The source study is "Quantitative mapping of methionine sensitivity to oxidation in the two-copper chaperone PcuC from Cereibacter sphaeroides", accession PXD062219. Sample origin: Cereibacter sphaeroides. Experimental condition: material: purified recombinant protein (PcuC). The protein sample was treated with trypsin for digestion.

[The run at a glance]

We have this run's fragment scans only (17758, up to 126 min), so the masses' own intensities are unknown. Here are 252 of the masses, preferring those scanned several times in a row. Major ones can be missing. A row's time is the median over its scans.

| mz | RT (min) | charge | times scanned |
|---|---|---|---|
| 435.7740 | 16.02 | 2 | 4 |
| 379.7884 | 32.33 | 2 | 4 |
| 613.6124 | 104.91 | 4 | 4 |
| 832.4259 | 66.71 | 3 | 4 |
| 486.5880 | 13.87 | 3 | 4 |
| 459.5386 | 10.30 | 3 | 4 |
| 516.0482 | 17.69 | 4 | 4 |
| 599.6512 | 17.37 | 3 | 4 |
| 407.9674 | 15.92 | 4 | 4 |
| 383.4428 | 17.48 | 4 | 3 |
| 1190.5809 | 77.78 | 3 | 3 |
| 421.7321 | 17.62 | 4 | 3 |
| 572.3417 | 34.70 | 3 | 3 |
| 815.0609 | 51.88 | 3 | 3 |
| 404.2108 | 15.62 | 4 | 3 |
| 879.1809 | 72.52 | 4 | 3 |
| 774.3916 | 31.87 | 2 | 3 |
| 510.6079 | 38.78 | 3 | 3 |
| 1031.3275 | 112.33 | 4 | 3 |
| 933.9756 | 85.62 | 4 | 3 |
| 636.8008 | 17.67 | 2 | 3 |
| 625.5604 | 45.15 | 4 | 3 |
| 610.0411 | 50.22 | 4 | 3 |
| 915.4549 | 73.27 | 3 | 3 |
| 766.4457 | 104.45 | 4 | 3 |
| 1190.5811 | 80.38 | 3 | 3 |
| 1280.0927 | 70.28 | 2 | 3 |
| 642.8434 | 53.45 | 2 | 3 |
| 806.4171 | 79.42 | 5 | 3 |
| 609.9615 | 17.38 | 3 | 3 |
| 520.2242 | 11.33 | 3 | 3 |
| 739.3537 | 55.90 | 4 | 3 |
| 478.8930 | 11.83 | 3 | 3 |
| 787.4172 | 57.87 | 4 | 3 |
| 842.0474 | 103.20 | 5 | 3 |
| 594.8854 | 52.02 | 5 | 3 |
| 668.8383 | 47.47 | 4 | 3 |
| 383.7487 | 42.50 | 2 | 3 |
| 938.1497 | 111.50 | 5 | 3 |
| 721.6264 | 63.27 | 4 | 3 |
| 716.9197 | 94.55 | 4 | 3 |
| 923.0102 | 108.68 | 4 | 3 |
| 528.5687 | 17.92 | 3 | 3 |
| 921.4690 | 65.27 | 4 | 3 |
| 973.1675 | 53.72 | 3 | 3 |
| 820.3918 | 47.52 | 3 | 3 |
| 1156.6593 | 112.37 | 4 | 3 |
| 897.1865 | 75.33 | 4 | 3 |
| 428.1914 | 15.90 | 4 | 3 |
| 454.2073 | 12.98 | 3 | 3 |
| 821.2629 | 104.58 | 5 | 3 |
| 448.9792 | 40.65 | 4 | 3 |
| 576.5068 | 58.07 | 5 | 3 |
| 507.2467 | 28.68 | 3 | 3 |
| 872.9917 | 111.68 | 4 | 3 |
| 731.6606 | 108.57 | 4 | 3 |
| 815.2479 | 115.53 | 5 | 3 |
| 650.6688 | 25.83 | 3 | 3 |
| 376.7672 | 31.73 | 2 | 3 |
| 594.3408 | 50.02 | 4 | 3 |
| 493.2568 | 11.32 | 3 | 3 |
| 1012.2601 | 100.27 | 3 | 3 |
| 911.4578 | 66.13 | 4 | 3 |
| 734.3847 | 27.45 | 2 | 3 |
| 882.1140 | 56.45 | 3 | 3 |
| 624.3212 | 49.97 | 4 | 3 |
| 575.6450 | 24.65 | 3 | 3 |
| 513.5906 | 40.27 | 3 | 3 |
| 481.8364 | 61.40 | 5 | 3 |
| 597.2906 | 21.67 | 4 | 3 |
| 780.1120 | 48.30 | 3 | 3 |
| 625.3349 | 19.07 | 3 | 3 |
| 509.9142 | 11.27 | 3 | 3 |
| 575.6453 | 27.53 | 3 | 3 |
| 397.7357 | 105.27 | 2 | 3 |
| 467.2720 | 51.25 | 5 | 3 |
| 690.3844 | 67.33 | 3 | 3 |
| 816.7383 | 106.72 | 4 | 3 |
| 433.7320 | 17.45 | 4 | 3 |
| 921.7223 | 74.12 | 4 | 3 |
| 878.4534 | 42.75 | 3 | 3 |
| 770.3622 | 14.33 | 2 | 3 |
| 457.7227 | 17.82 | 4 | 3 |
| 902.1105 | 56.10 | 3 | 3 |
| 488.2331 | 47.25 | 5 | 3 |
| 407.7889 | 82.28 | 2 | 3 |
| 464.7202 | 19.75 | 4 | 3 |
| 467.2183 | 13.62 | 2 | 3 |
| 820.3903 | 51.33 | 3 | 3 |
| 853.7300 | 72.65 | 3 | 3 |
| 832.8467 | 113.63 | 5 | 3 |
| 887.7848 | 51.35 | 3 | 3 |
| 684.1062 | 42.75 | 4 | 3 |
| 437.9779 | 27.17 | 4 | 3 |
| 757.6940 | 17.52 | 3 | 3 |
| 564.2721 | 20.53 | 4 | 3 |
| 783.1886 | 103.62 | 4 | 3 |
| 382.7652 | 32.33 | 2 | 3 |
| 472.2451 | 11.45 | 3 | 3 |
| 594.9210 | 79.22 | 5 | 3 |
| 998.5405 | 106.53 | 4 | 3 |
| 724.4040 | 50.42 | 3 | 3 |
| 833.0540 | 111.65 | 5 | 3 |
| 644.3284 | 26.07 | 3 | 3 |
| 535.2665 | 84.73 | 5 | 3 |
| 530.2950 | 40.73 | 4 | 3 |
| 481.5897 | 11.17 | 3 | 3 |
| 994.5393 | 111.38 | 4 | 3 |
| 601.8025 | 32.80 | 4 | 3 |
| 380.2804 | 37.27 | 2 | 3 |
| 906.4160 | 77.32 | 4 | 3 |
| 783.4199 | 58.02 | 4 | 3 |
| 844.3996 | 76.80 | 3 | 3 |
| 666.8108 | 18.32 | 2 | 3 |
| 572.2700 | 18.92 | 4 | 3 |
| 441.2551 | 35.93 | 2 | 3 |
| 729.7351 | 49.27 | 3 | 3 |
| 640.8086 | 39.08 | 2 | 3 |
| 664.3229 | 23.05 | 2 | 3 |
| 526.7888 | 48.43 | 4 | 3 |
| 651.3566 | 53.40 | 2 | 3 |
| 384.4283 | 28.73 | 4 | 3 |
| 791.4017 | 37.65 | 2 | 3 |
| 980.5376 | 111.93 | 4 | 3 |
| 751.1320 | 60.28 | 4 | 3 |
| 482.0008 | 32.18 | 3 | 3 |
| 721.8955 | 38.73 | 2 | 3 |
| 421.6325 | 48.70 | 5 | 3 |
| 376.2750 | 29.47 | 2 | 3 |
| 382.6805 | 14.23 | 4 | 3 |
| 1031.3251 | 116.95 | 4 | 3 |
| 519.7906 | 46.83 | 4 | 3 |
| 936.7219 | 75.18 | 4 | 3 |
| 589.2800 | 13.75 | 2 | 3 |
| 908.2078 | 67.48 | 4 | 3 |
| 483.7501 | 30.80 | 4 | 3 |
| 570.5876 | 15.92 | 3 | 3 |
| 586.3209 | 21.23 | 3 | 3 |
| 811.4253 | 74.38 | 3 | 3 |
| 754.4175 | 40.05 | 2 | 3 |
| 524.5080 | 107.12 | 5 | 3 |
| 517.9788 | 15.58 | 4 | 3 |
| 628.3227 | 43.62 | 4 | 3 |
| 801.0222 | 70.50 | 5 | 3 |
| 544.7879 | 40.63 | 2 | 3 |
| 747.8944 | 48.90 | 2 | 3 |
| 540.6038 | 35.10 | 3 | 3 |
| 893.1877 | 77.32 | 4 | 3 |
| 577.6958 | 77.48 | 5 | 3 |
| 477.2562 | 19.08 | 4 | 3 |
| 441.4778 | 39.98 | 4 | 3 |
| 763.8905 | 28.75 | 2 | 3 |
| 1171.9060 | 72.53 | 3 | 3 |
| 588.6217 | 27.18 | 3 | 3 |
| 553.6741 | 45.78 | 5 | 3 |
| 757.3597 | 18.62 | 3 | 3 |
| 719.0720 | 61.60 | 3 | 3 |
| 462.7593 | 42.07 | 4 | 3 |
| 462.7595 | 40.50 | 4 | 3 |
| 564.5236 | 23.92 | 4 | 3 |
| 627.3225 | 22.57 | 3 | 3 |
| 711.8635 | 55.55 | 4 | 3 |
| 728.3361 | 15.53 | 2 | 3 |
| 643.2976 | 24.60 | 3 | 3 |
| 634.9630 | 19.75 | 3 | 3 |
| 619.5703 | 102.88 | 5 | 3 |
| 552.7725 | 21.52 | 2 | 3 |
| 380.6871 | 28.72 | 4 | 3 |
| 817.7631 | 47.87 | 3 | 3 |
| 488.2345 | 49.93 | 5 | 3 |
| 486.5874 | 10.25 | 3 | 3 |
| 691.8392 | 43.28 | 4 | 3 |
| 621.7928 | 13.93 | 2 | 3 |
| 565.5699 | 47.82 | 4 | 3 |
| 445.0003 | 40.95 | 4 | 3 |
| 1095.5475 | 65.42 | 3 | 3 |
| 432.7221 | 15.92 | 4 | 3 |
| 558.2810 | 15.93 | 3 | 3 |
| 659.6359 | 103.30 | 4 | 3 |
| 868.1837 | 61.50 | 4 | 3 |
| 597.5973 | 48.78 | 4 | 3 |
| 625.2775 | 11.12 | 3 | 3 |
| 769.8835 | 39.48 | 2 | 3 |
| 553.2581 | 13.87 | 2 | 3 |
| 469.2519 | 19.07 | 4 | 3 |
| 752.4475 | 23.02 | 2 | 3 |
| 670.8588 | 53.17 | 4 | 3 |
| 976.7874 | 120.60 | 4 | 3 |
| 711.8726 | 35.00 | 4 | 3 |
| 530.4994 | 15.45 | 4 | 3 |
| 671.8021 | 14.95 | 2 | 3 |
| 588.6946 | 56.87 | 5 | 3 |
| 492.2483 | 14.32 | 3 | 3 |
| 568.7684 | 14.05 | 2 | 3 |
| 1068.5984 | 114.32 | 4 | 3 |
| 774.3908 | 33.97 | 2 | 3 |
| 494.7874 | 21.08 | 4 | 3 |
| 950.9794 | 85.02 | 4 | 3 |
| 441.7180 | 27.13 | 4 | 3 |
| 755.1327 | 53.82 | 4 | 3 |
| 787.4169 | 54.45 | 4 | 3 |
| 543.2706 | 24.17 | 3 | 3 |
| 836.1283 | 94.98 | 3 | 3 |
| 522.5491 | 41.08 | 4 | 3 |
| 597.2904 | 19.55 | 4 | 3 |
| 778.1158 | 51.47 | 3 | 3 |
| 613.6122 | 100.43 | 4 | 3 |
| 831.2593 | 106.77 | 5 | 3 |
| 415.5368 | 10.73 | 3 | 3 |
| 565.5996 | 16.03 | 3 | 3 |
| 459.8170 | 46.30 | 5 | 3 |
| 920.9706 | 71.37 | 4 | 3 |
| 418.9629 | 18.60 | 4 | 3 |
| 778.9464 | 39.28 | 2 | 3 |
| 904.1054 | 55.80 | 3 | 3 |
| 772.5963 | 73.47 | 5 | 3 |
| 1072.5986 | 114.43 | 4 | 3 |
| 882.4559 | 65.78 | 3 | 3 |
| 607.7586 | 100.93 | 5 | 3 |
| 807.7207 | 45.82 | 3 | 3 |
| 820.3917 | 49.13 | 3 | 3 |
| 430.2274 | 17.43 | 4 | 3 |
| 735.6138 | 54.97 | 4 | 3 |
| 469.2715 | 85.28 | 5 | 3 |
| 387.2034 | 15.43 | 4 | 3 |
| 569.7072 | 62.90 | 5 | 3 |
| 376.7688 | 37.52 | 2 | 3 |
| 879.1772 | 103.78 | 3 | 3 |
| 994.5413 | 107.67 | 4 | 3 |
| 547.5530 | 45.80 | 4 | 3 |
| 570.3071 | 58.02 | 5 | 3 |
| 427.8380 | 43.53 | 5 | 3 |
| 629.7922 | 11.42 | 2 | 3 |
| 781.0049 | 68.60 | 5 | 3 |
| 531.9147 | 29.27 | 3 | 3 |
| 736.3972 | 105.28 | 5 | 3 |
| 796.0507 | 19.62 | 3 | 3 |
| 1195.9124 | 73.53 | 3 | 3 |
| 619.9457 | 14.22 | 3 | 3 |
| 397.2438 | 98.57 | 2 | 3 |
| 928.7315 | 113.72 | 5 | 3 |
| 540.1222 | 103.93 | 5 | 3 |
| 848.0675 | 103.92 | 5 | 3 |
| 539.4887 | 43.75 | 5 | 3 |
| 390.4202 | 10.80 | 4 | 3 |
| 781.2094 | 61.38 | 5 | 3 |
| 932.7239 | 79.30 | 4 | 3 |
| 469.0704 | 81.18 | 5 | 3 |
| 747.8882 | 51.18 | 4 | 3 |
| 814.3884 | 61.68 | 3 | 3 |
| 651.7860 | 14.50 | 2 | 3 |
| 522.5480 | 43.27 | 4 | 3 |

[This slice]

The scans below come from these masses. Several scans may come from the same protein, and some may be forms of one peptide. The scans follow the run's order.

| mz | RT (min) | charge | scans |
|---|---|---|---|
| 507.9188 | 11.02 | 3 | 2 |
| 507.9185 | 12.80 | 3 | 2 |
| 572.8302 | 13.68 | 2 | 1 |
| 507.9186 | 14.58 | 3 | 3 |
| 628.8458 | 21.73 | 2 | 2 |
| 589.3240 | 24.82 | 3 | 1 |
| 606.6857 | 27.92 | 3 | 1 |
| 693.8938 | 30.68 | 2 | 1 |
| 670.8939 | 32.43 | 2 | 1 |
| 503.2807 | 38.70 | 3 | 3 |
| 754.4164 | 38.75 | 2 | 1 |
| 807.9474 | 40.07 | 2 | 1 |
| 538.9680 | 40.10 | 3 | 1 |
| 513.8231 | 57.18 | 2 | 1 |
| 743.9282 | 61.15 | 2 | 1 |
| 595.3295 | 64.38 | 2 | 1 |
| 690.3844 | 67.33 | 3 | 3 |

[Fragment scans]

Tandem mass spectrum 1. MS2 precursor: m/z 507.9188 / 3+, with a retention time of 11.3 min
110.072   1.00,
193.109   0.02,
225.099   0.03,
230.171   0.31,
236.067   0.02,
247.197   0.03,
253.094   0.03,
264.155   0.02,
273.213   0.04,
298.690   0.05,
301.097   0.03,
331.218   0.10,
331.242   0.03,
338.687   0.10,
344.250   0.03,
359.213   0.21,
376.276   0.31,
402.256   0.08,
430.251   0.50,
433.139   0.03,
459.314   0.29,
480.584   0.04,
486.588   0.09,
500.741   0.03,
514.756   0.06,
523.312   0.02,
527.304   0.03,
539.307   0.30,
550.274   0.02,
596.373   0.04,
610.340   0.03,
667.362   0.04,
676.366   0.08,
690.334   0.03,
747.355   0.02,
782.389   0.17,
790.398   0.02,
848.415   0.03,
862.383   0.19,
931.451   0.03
Candidate sequences:
1. [+229.1629]-EAPM[+15.9949]GDHM[+31.9898]K[+229.1629] (prob. 90%)
Protein: Copper chaperone PCu(A)C (RSP_2017, Q3J4W6)
Assignments:
ion	m/z
imm. H	110.072
b2	430.251
whole tag	230.171
y1	376.276
y2	539.307
b1	359.213
b6-CH4SO	782.389
a1	331.218
y3^2+	338.687
prec-CH4SO^3+	486.588
a2	402.256
y3	676.366
b5-CH4SO	667.362
int DH	253.094
int HM[+31.9898]	301.097
b4-CH4SO	610.340
y5	848.415
int DH-CO	225.099
b3	527.304
y6-CH4SO	931.451

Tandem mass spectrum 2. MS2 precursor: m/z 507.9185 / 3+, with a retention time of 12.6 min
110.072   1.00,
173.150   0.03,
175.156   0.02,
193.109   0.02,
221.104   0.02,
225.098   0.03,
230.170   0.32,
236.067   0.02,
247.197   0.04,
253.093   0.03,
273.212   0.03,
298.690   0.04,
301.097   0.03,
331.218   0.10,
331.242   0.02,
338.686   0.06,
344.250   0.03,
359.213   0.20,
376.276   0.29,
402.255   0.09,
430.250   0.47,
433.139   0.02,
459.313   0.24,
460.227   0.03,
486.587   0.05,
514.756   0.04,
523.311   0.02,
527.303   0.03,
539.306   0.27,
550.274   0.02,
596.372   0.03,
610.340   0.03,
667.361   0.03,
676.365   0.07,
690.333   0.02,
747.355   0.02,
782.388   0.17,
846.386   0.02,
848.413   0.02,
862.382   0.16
Same precursor as scan 1. A modification may sit on another residue here, which would move the fragments between the two sites. Shared peaks include scan 1's b1, b2, b3 and y1.
Candidate sequences:
1. [+229.1629]-EAPM[+31.9898]GDHM[+15.9949]K[+229.1629] (prob. 90%)
Protein: Copper chaperone PCu(A)C (RSP_2017, Q3J4W6)
Assignments:
ion	m/z
imm. H	110.072
b2	430.250
whole tag	230.170
y1	376.276
y2-CH4SO	459.313
b1	359.213
b6	862.382
a1	331.218
a2	402.255
prec-CH4SO^3+	486.587
int DH-CO	225.098
b3	527.303
y3-CH4SO	596.372
int DH	253.093
int PM[+31.9898]GD	433.139
y2	523.311
b4	690.333
b5	747.355

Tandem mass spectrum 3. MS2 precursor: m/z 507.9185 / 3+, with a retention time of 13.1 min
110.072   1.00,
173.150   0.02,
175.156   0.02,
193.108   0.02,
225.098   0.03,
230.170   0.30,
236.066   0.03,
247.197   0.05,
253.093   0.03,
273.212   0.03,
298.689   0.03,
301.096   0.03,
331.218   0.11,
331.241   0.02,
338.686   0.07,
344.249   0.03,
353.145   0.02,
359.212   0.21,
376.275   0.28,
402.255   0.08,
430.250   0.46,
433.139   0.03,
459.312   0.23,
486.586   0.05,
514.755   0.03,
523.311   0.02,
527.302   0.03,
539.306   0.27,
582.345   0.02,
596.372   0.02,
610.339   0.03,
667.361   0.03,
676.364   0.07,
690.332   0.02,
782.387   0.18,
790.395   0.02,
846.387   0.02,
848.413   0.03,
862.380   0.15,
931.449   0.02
Same precursor as scan 2. A modification may sit on another residue here, which would move the fragments between the two sites. The peaks in common include that scan's b1, b2, b3 and y1.
Candidate sequences:
1. [+229.1629]-EAPM[+15.9949]GDHM[+31.9898]K[+229.1629] (prob. 90%)
Protein: Copper chaperone PCu(A)C (RSP_2017, Q3J4W6)
Assignments:
ion	m/z
imm. H	110.072
b2	430.250
whole tag	230.170
y1	376.275
y2	539.306
b1	359.212
b6-CH4SO	782.387
a1	331.218
a2	402.255
y3^2+	338.686
y3	676.364
prec-CH4SO^3+	486.586
int DH-CO	225.098
b4-CH4SO	610.339
int HM[+31.9898]	301.096
int DH	253.093
y5	848.413
b5-CH4SO	667.361
b3	527.302
b6	846.387
y6-CH4SO	931.449

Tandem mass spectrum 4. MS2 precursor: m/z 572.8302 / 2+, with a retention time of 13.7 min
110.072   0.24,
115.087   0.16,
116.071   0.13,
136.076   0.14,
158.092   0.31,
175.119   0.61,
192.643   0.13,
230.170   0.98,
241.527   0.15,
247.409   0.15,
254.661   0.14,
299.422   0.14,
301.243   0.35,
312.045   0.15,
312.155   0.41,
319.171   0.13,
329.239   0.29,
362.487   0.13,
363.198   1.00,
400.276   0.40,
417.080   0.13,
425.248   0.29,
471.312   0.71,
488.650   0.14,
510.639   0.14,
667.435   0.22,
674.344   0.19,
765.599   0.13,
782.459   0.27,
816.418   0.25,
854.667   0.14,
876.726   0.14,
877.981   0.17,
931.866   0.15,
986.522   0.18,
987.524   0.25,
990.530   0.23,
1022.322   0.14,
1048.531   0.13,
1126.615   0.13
Candidate sequences:
1. [+229.1629]-VAAPVDTSR (prob. 99%)
Protein: Copper chaperone PCu(A)C (RSP_2017, Q3J4W6)
Assignments:
ion	m/z
y3	363.198
whole tag	230.170
b3	471.312
y1	175.119
int PVD	312.155
b2	400.276
a1	301.243
y1-NH3	158.092
b1	329.239
b6	782.459
y8	816.418
b5	667.435
y6	674.344

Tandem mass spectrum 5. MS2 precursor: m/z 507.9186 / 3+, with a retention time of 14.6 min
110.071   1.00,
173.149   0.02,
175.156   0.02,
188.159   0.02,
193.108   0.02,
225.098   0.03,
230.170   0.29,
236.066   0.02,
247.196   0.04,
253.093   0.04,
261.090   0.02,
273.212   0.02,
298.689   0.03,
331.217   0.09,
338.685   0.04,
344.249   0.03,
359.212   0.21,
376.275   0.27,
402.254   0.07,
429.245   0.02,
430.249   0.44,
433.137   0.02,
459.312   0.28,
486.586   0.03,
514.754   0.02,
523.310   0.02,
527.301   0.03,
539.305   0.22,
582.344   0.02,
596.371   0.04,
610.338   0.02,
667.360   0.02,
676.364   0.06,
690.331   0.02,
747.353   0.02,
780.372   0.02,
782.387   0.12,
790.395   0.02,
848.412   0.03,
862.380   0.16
Same precursor as scan 2, but 2 min later. Shared peaks include that scan's b1, b2, b3, b4, b5, b6, y1 and y2.
Candidate sequences:
1. [+229.1629]-EAPM[+31.9898]GDHM[+15.9949]K[+229.1629] (prob. 90%)
Protein: Copper chaperone PCu(A)C (RSP_2017, Q3J4W6)
Assignments:
ion	m/z
imm. H	110.071
b2	430.249
whole tag	230.170
y2-CH4SO	459.312
y1	376.275
b1	359.212
b6	862.380
a1	331.217
a2	402.254
int DH	253.093
y3-CH4SO	596.371
int DH-CO	225.098
prec-CH4SO^3+	486.586
b3	527.301
b4	690.331
b5	747.353
y2	523.310
int PM[+31.9898]	261.090
int PM[+31.9898]GD	433.137

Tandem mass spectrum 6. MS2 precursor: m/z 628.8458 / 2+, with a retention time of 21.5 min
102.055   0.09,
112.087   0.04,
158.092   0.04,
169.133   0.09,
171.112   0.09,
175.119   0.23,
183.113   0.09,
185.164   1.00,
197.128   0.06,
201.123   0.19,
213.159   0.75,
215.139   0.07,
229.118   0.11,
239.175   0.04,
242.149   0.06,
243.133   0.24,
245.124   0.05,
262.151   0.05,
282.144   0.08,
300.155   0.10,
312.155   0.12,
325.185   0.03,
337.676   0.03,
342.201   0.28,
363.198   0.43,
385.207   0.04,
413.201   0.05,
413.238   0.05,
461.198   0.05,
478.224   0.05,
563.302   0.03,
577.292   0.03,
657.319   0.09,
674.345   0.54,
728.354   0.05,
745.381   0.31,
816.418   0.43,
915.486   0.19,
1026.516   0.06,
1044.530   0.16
Relative to scan 4, the neutral mass is about 112.03 Da heavier. Recurring here: that scan's y1, y3, y6 and y8.
Candidate sequences:
1. VLEVAAPVDTSR (prob. 99%)
Protein: Copper chaperone PCu(A)C (RSP_2017, Q3J4W6)
Assignments:
ion	m/z
a2	185.164
b2	213.159
y6	674.345
y8	816.418
y3	363.198
y7	745.381
b3	342.201
int LE	243.133
y1	175.119
y9	915.486
int EV-CO	201.123
y10	1044.530
int PVD	312.155
int EV	229.118
int EVA	300.155
int VA	171.112
int PV-CO	169.133
imm. E	102.055
y6-NH3	657.319
int EVA-H2O	282.144
int LE-CO	215.139
int VAA	242.149
y10-H2O	1026.516
int PV	197.128
y4	478.224
y2	262.151
y4-NH3	461.198
y2-NH3	245.124
int PVDT	413.201
y7-NH3	728.354
int LEVA	413.238
y1-NH3	158.092
imm. R-NH3	112.087
y5	577.292
y6^2+	337.676

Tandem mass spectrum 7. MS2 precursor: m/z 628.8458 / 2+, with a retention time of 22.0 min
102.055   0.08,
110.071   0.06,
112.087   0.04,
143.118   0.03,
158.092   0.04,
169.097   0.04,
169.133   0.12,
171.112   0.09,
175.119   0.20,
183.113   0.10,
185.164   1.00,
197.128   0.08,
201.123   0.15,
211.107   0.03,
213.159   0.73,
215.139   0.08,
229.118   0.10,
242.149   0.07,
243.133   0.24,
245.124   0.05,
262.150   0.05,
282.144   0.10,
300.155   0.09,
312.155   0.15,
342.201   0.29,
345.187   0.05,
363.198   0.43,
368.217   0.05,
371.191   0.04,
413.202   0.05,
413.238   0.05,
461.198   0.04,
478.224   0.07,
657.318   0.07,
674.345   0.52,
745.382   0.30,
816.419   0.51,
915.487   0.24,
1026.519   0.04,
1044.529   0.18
The same precursor as scan 6. The peaks in common include scan 6's y2, y3, y4, y6, y7, y8, y9 and y10.
Candidate sequences:
1. VLEVAAPVDTSR (prob. 99%)
Protein: Copper chaperone PCu(A)C (RSP_2017, Q3J4W6)
Assignments:
ion	m/z
a2	185.164
b2	213.159
y6	674.345
y8	816.419
y3	363.198
y7	745.382
b3	342.201
y9	915.487
int LE	243.133
y1	175.119
y10	1044.529
int EV-CO	201.123
int PVD	312.155
int PV-CO	169.133
int EV	229.118
int EVA-H2O	282.144
int EVA	300.155
int VA	171.112
int LE-CO	215.139
imm. E	102.055
int PV	197.128
y6-NH3	657.318
y4	478.224
int VAA	242.149
int PVDT	413.202
y2	262.150
int LEVA	413.238
y3-H2O	345.187
y2-NH3	245.124
imm. R-NH3	112.087
y10-H2O	1026.519
y4-NH3	461.198
int EVAA	371.191
int AP	169.097
y1-NH3	158.092
int VA-CO	143.118
int EV-H2O	211.107

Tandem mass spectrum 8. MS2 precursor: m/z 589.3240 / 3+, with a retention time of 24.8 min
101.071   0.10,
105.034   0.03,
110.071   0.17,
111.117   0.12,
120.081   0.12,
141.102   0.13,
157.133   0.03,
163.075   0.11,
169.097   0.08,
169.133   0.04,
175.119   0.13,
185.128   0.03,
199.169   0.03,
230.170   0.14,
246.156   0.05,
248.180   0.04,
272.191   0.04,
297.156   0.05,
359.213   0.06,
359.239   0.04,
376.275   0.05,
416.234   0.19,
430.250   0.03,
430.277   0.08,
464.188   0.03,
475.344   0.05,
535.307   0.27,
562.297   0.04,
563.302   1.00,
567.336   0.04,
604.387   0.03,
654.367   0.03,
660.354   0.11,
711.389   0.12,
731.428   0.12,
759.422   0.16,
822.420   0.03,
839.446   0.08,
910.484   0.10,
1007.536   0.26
Candidate sequences:
1. [+229.1629]-EGFPVPAQGSHALAR (prob. 75%)
Assignments:
ion	m/z
b3	563.302
a3	535.307
y10	1007.536
b2	416.234
imm. H	110.071
b5	759.422
whole tag	230.170
int PA-CO	141.102
y1	175.119
imm. F	120.081
a5	731.428
y7	711.389
b4	660.354
imm. Q	101.071
y9	910.484
y4	430.277
int PA	169.097
y8	839.446
b1	359.213
int PAQ	297.156
y2	246.156
y3	359.239
y5	567.336
y8-NH3	822.420
int AL	185.128
int AL-CO	157.133
y6	654.367

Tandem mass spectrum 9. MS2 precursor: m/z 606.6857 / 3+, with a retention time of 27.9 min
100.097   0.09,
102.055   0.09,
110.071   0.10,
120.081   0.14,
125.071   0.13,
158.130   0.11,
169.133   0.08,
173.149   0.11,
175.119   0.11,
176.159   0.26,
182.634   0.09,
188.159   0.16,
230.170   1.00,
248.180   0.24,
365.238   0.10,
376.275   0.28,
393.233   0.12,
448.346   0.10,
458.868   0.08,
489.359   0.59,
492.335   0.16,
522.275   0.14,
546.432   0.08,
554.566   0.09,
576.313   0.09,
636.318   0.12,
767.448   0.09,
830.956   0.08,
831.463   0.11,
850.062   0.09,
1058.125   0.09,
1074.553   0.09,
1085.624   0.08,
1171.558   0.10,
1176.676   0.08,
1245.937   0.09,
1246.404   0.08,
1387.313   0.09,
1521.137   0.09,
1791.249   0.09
Candidate sequences:
1. [+229.1629]-YENGK[+229.1629]YDIK[+229.1629] via the M+1 peak (prob. 99%)
Protein: Maltose/maltodextrin-binding periplasmic protein (malE, P0AEX9, Escherichia coli)
Assignments:
ion	m/z
whole tag	230.170
y2	489.359
y1	376.275
b2	522.275
b1	393.233
b3	636.318
a1	365.238
y4	767.448
imm. E	102.055

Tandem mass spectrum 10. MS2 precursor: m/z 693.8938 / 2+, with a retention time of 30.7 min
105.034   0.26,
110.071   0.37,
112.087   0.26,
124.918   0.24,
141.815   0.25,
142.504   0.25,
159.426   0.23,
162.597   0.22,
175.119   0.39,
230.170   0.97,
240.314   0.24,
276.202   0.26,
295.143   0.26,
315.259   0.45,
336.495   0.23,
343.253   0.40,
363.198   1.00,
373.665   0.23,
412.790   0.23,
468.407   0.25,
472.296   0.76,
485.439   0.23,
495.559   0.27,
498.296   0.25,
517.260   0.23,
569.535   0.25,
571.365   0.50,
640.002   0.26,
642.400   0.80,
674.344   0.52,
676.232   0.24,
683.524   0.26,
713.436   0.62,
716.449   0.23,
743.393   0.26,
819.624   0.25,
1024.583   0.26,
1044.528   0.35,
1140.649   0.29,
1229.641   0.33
Compared with scan 6, the neutral mass is about 130.10 Da heavier. The peaks in common include that scan's y1, y3, y6 and y10. Moved by the same mass: that scan's b2 to 343.253 (b1 here), b3 to 472.296 (b2 here).
Candidate sequences:
1. [+229.1629]-LEVAAPVDTSR (prob. 99%)
Protein: Copper chaperone PCu(A)C (RSP_2017, Q3J4W6)
Assignments:
ion	m/z
y3	363.198
whole tag	230.170
b4	642.400
b2	472.296
b5	713.436
y6	674.344
b3	571.365
a1	315.259
b1	343.253
y1	175.119
y10	1044.528
imm. R-NH3	112.087
b8	1024.583

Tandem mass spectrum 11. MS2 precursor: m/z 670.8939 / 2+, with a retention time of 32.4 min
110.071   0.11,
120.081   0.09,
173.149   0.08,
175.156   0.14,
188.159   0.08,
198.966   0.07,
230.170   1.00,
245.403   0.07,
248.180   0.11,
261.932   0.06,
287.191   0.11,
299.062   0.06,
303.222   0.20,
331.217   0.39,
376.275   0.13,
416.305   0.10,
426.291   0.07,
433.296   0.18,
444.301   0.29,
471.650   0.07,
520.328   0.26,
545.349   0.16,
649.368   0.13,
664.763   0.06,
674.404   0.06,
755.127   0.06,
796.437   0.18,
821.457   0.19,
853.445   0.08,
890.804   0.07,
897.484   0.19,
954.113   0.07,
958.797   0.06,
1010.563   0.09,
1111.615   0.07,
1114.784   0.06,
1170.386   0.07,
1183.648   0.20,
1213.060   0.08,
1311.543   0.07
Candidate sequences:
1. [+229.1629]-TLTFESGK[+229.1629] (prob. 99%)
Protein: Copper chaperone PCu(A)C (RSP_2017, Q3J4W6)
Assignments:
ion	m/z
whole tag	230.170
b1	331.217
b2	444.301
y3	520.328
a1	303.222
b5	821.457
y6	897.484
y2	433.296
y5	796.437
b3	545.349
y4	649.368
y1	376.275
a2	416.305
y7	1010.563
imm. F	120.081
b2-H2O	426.291
b4-H2O	674.404

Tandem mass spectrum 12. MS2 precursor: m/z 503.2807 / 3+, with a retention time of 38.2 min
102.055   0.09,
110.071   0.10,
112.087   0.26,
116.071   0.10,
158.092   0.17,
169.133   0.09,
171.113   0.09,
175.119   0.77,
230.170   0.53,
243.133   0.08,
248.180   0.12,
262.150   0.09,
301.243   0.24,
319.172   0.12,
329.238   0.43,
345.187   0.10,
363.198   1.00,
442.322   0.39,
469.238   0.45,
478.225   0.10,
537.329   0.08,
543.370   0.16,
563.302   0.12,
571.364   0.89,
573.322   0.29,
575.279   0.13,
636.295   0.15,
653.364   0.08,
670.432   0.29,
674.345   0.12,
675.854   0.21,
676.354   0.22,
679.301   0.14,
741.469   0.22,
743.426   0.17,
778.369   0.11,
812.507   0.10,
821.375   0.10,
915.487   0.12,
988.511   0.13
Relative to scan 6, this peptide measures about 251.14 Da heavier. The peaks in common include scan 6's y1, y2 and y3.
Candidate sequences:
1. [+229.1629]-VLEVAAPVDTSR plus a sodium ion in place of a proton (+21.982 Da), site not determined (prob. 90%)
Protein: Copper chaperone PCu(A)C (RSP_2017, Q3J4W6)
Assignments:
ion	m/z
y3	363.198
b3	571.364
y1	175.119
whole tag	230.170
y9^2+	469.238
b1	329.238
b2	442.322
b4	670.432
imm. R-NH3	112.087
a1	301.243
b5	741.469
y1-NH3	158.092
a3	543.370
y6-NH3	679.301
y8-NH3	821.375
y3-H2O	345.187
b6	812.507
y2	262.150
int VA	171.113
imm. E	102.055
int LE	243.133

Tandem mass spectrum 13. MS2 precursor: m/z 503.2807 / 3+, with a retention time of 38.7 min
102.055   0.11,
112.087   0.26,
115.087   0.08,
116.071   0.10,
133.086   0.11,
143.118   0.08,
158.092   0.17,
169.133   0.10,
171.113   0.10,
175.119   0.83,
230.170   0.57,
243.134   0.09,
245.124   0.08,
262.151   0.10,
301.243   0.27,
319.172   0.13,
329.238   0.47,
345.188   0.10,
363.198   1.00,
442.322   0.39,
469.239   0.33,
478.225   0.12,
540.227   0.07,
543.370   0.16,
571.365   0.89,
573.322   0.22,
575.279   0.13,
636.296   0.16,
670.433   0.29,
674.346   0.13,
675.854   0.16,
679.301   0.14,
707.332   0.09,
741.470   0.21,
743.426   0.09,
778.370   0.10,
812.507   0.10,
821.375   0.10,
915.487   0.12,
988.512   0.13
Same precursor as scan 12. Recurring here: scan 12's b3, b4, b5, b6, y1, y2, y3 and y9^2+.
Candidate sequences:
1. [+229.1629]-VLEVAAPVDTSR, carrying a sodium ion in place of a proton (+21.982 Da) at an undetermined site (prob. 90%)
Protein: Copper chaperone PCu(A)C (RSP_2017, Q3J4W6)
Assignments:
ion	m/z
y3	363.198
b3	571.365
y1	175.119
whole tag	230.170
b1	329.238
b2	442.322
y9^2+	469.239
b4	670.433
a1	301.243
imm. R-NH3	112.087
b5	741.470
y1-NH3	158.092
a3	543.370
y6-NH3	679.301
imm. E	102.055
int VA	171.113
y2	262.151
y8-NH3	821.375
y3-H2O	345.188
b6	812.507
int LE	243.134
y2-NH3	245.124
int VA-CO	143.118

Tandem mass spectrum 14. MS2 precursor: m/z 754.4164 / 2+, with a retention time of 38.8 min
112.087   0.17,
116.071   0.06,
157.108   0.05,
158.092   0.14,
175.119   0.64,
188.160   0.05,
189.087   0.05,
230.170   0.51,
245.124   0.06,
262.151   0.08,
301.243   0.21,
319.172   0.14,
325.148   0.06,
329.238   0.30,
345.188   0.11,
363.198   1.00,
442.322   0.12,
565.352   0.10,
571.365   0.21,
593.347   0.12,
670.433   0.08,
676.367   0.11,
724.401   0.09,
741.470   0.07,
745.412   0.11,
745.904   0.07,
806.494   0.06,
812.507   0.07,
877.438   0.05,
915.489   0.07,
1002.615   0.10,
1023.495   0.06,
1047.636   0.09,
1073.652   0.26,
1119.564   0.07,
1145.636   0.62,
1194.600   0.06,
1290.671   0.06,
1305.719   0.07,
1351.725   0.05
Candidate sequences: unassigned

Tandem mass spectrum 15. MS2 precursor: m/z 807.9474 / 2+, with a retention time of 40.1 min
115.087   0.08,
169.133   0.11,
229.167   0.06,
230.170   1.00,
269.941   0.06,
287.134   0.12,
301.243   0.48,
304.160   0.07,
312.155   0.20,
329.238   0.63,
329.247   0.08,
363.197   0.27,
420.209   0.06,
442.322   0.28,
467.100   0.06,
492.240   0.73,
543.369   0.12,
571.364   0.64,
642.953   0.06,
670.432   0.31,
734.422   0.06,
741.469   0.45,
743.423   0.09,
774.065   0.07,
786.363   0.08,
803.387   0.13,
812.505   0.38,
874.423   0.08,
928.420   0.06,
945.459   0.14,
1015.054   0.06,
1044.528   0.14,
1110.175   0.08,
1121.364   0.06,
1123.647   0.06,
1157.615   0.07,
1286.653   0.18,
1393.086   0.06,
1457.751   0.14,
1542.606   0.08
Compared with scan 12, this peptide measures about 107.06 Da heavier. The peaks in common include scan 12's b1, b2, b3, b4, b5 and b6.
Candidate sequences:
1. [+229.1629]-VLEVAAPVDTSRE (prob. 99%)
Protein: Copper chaperone PCu(A)C (RSP_2017, Q3J4W6)
Assignments:
ion	m/z
whole tag	230.170
y4	492.240
b3	571.364
b1	329.238
a1	301.243
b5	741.469
b6	812.505
b4	670.432
b2	442.322
int PVD	312.155
y12	1286.653
y10	1044.528
y9	945.459
y7	803.387
a3	543.369
y2-NH3	287.134
y8	874.423
y7-NH3	786.363
y2	304.160
b9	1123.647
b12^2+	734.422

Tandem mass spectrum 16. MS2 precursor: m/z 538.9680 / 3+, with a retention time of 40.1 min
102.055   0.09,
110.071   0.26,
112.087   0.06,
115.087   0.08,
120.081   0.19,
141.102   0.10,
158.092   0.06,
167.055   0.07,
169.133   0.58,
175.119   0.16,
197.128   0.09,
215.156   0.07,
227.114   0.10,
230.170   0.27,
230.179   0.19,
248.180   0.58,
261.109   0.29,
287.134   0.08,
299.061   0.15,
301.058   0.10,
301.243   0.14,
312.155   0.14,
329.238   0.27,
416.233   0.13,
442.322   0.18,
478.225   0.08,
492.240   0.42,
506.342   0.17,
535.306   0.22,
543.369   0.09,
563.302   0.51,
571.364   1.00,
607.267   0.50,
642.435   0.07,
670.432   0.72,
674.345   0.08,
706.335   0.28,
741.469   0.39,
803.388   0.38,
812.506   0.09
Same neutral mass as scan 15, in a different charge state and at about the same time. The peaks in common include scan 15's b1, b2, b3, b4, b5, b6, y4 and y7.
Candidate sequences:
1. [+229.1629]-VLEVAAPVDTSRE (prob. 99%)
Protein: Copper chaperone PCu(A)C (RSP_2017, Q3J4W6)
Assignments:
ion	m/z
b3	571.364
b4	670.432
int PV-CO	169.133
y5	607.267
y4	492.240
b5	741.469
y7	803.388
y6	706.335
b1	329.238
whole tag	230.170
b2	442.322
a1	301.243
int PVD	312.155
b6	812.506
imm. E	102.055
int PV	197.128
a3	543.369
y2-NH3	287.134
a4	642.435
imm. R-NH3	112.087

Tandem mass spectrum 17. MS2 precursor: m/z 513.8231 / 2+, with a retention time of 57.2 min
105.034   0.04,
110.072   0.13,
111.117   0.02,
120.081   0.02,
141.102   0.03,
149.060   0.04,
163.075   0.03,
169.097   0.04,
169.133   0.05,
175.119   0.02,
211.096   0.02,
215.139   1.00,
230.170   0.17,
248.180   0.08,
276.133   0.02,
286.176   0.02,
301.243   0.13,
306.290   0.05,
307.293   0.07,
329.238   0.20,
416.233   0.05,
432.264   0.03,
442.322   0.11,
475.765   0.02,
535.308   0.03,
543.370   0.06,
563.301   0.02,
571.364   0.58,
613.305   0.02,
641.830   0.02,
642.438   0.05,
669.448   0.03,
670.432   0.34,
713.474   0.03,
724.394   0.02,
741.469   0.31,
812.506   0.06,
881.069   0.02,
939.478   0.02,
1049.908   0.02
Relative to scan 15, the neutral mass is about 588.25 Da lighter. The peaks in common include that scan's b1, b2, b3, b4, b5 and b6. Moved by the same mass: that scan's y7 to 215.139 (y2 here), y8 to 286.176 (y3 here).
Candidate sequences:
1. [+229.1629]-VLEVAAPV (prob. 99%)
Protein: Copper chaperone PCu(A)C (RSP_2017, Q3J4W6)
Assignments:
ion	m/z
y2	215.139
b3	571.364
b4	670.432
b5	741.469
b1	329.238
whole tag	230.170
a1	301.243
b2	442.322
a3	543.370
b6	812.506
a4	642.438
int AP	169.097
a5	713.474
int AP-CO	141.102
y3	286.176

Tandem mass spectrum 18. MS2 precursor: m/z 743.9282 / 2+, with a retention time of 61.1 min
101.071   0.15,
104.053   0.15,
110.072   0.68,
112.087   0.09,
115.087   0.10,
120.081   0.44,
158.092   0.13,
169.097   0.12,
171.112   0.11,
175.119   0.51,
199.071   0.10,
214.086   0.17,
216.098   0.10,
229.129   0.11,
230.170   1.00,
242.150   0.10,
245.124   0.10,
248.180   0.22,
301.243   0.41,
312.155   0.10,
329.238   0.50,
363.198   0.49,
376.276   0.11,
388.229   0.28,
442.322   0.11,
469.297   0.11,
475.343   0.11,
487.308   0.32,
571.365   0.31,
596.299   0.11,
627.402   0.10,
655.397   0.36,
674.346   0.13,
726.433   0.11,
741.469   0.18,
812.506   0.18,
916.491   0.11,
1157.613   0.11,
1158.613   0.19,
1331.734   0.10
Candidate sequences:
1. [+229.1629]-VLEVAAPVDTSR via the M+1 peak (prob. 99%)
Protein: Copper chaperone PCu(A)C (RSP_2017, Q3J4W6)
Assignments:
ion	m/z
whole tag	230.170
y1	175.119
b1	329.238
y3	363.198
a1	301.243
b3	571.365
y11 isotope	1158.613
b5	741.469
b6	812.506
y1-NH3	158.092
y6	674.346
y11	1157.613
b2	442.322
int PVD	312.155
int VAA	242.150
y2-NH3	245.124
imm. R-NH3	112.087

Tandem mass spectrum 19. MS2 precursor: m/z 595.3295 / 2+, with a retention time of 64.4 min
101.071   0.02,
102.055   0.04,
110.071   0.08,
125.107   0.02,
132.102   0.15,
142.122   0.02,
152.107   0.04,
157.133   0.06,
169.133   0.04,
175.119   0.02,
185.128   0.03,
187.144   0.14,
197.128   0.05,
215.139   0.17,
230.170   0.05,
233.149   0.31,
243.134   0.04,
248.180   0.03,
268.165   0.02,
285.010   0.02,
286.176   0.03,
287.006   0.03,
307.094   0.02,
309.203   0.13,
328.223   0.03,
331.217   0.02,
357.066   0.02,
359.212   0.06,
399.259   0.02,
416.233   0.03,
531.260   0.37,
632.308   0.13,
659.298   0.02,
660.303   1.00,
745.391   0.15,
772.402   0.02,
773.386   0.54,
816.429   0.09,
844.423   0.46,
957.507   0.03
Candidate sequences:
1. [+229.1629]-EGDEIALTL (prob. 99%)
Protein: Copper chaperone PCu(A)C (RSP_2017, Q3J4W6)
Assignments:
ion	m/z
b4	660.303
b5	773.386
b6	844.423
b3	531.260
y2	233.149
y2-H2O	215.139
y1	132.102
a5	745.391
a4	632.308
a6	816.429
int IA-CO	157.133
b1	359.212
whole tag	230.170
int EI	243.134
imm. E	102.055
y3-H2O	328.223
int IA	185.128
b7	957.507
b2	416.233
int ALT	286.176
int ALT-H2O	268.165
a1	331.217
y4-H2O	399.259

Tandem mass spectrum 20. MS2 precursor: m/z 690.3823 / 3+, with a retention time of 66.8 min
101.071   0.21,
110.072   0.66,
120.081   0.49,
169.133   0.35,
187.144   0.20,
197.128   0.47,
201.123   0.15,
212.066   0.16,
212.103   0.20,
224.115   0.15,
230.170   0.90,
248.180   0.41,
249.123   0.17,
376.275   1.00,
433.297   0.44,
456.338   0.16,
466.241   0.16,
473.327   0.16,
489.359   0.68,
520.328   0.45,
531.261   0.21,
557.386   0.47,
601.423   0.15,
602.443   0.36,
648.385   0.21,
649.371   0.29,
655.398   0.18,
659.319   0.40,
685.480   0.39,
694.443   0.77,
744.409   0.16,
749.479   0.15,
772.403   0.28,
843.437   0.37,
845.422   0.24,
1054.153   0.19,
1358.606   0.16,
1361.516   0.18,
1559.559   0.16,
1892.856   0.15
Candidate sequences:
1. [+229.1629]-EGDEIALTLTFESGK[+229.1629] via the M+1 peak (prob. 75%)
Protein: Copper chaperone PCu(A)C (RSP_2017, Q3J4W6), if the peptide is right
Assignments:
ion	m/z
y1	376.275
whole tag	230.170
imm. F	120.081
y3	520.328
y2	433.297
y4	649.371
b3	531.261

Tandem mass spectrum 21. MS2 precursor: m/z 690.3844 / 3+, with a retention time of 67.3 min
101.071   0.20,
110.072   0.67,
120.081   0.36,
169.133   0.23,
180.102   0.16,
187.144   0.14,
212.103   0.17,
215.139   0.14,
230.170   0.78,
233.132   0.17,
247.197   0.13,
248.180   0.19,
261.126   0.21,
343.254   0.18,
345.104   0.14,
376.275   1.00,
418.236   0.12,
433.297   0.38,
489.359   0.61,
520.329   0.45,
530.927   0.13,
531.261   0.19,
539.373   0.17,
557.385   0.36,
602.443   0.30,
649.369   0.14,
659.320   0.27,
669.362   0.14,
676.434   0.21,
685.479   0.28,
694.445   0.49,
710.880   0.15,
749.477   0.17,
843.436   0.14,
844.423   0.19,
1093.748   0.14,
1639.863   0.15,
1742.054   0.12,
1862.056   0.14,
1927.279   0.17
Candidate sequences:
1. [+229.1629]-EGDEIALTLTFESGK[+229.1629] via the M+1 peak (prob. 70%)
Protein: Copper chaperone PCu(A)C (RSP_2017, Q3J4W6), if the peptide is right
Assignments:
ion	m/z
y1	376.275
whole tag	230.170
y3	520.329
y2	433.297
imm. F	120.081
b3	531.261
b6	844.423
y4	649.369

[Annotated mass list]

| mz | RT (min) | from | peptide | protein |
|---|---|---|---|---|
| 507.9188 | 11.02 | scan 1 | [+229.1629]-EAPM[+15.9949]GDHM[+31.9898]K[+229.1629] | Copper chaperone PCu(A)C (Q3J4W6) |
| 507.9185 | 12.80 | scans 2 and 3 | [+229.1629]-EAPM[+15.9949]GDHM[+31.9898]K[+229.1629] | Copper chaperone PCu(A)C (Q3J4W6) |
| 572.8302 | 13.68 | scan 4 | [+229.1629]-VAAPVDTSR | Copper chaperone PCu(A)C (Q3J4W6) |
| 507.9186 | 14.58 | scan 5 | [+229.1629]-EAPM[+31.9898]GDHM[+15.9949]K[+229.1629] | Copper chaperone PCu(A)C (Q3J4W6) |
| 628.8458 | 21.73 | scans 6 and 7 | VLEVAAPVDTSR | Copper chaperone PCu(A)C (Q3J4W6) |
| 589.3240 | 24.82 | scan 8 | [+229.1629]-EGFPVPAQGSHALAR (uncertain) | - |
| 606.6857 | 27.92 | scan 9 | [+229.1629]-YENGK[+229.1629]YDIK[+229.1629] via the M+1 peak | malE |
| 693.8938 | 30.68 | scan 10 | [+229.1629]-LEVAAPVDTSR | Copper chaperone PCu(A)C (Q3J4W6) |
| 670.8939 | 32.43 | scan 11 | [+229.1629]-TLTFESGK[+229.1629] | Copper chaperone PCu(A)C (Q3J4W6) |
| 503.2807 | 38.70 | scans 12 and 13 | [+229.1629]-VLEVAAPVDTSR plus a sodium ion in place of a proton (+21.982 Da), site not determined | Copper chaperone PCu(A)C (Q3J4W6) |
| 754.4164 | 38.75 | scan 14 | unassigned | - |
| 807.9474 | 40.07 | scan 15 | [+229.1629]-VLEVAAPVDTSRE | Copper chaperone PCu(A)C (Q3J4W6) |
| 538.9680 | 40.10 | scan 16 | [+229.1629]-VLEVAAPVDTSRE | Copper chaperone PCu(A)C (Q3J4W6) |
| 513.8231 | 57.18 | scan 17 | [+229.1629]-VLEVAAPV | Copper chaperone PCu(A)C (Q3J4W6) |
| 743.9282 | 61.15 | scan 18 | [+229.1629]-VLEVAAPVDTSR via the M+1 peak | Copper chaperone PCu(A)C (Q3J4W6) |
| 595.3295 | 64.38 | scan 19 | [+229.1629]-EGDEIALTL | Copper chaperone PCu(A)C (Q3J4W6) |
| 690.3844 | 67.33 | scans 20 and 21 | [+229.1629]-EGDEIALTLTFESGK[+229.1629] via the M+1 peak (uncertain) | Copper chaperone PCu(A)C (Q3J4W6), if the peptide is right |

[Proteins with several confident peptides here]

- Scans 1, 2, 3, 4, 5, 6, 7, 10, 11, 12, 13, 15, 16, 17, 18 and 19: 8 peptides of Copper chaperone PCu(A)C (RSP_2017, Q3J4W6). These scans cover residues 119-154 of its 160 residues. Scans 20 and 21 may belong here too.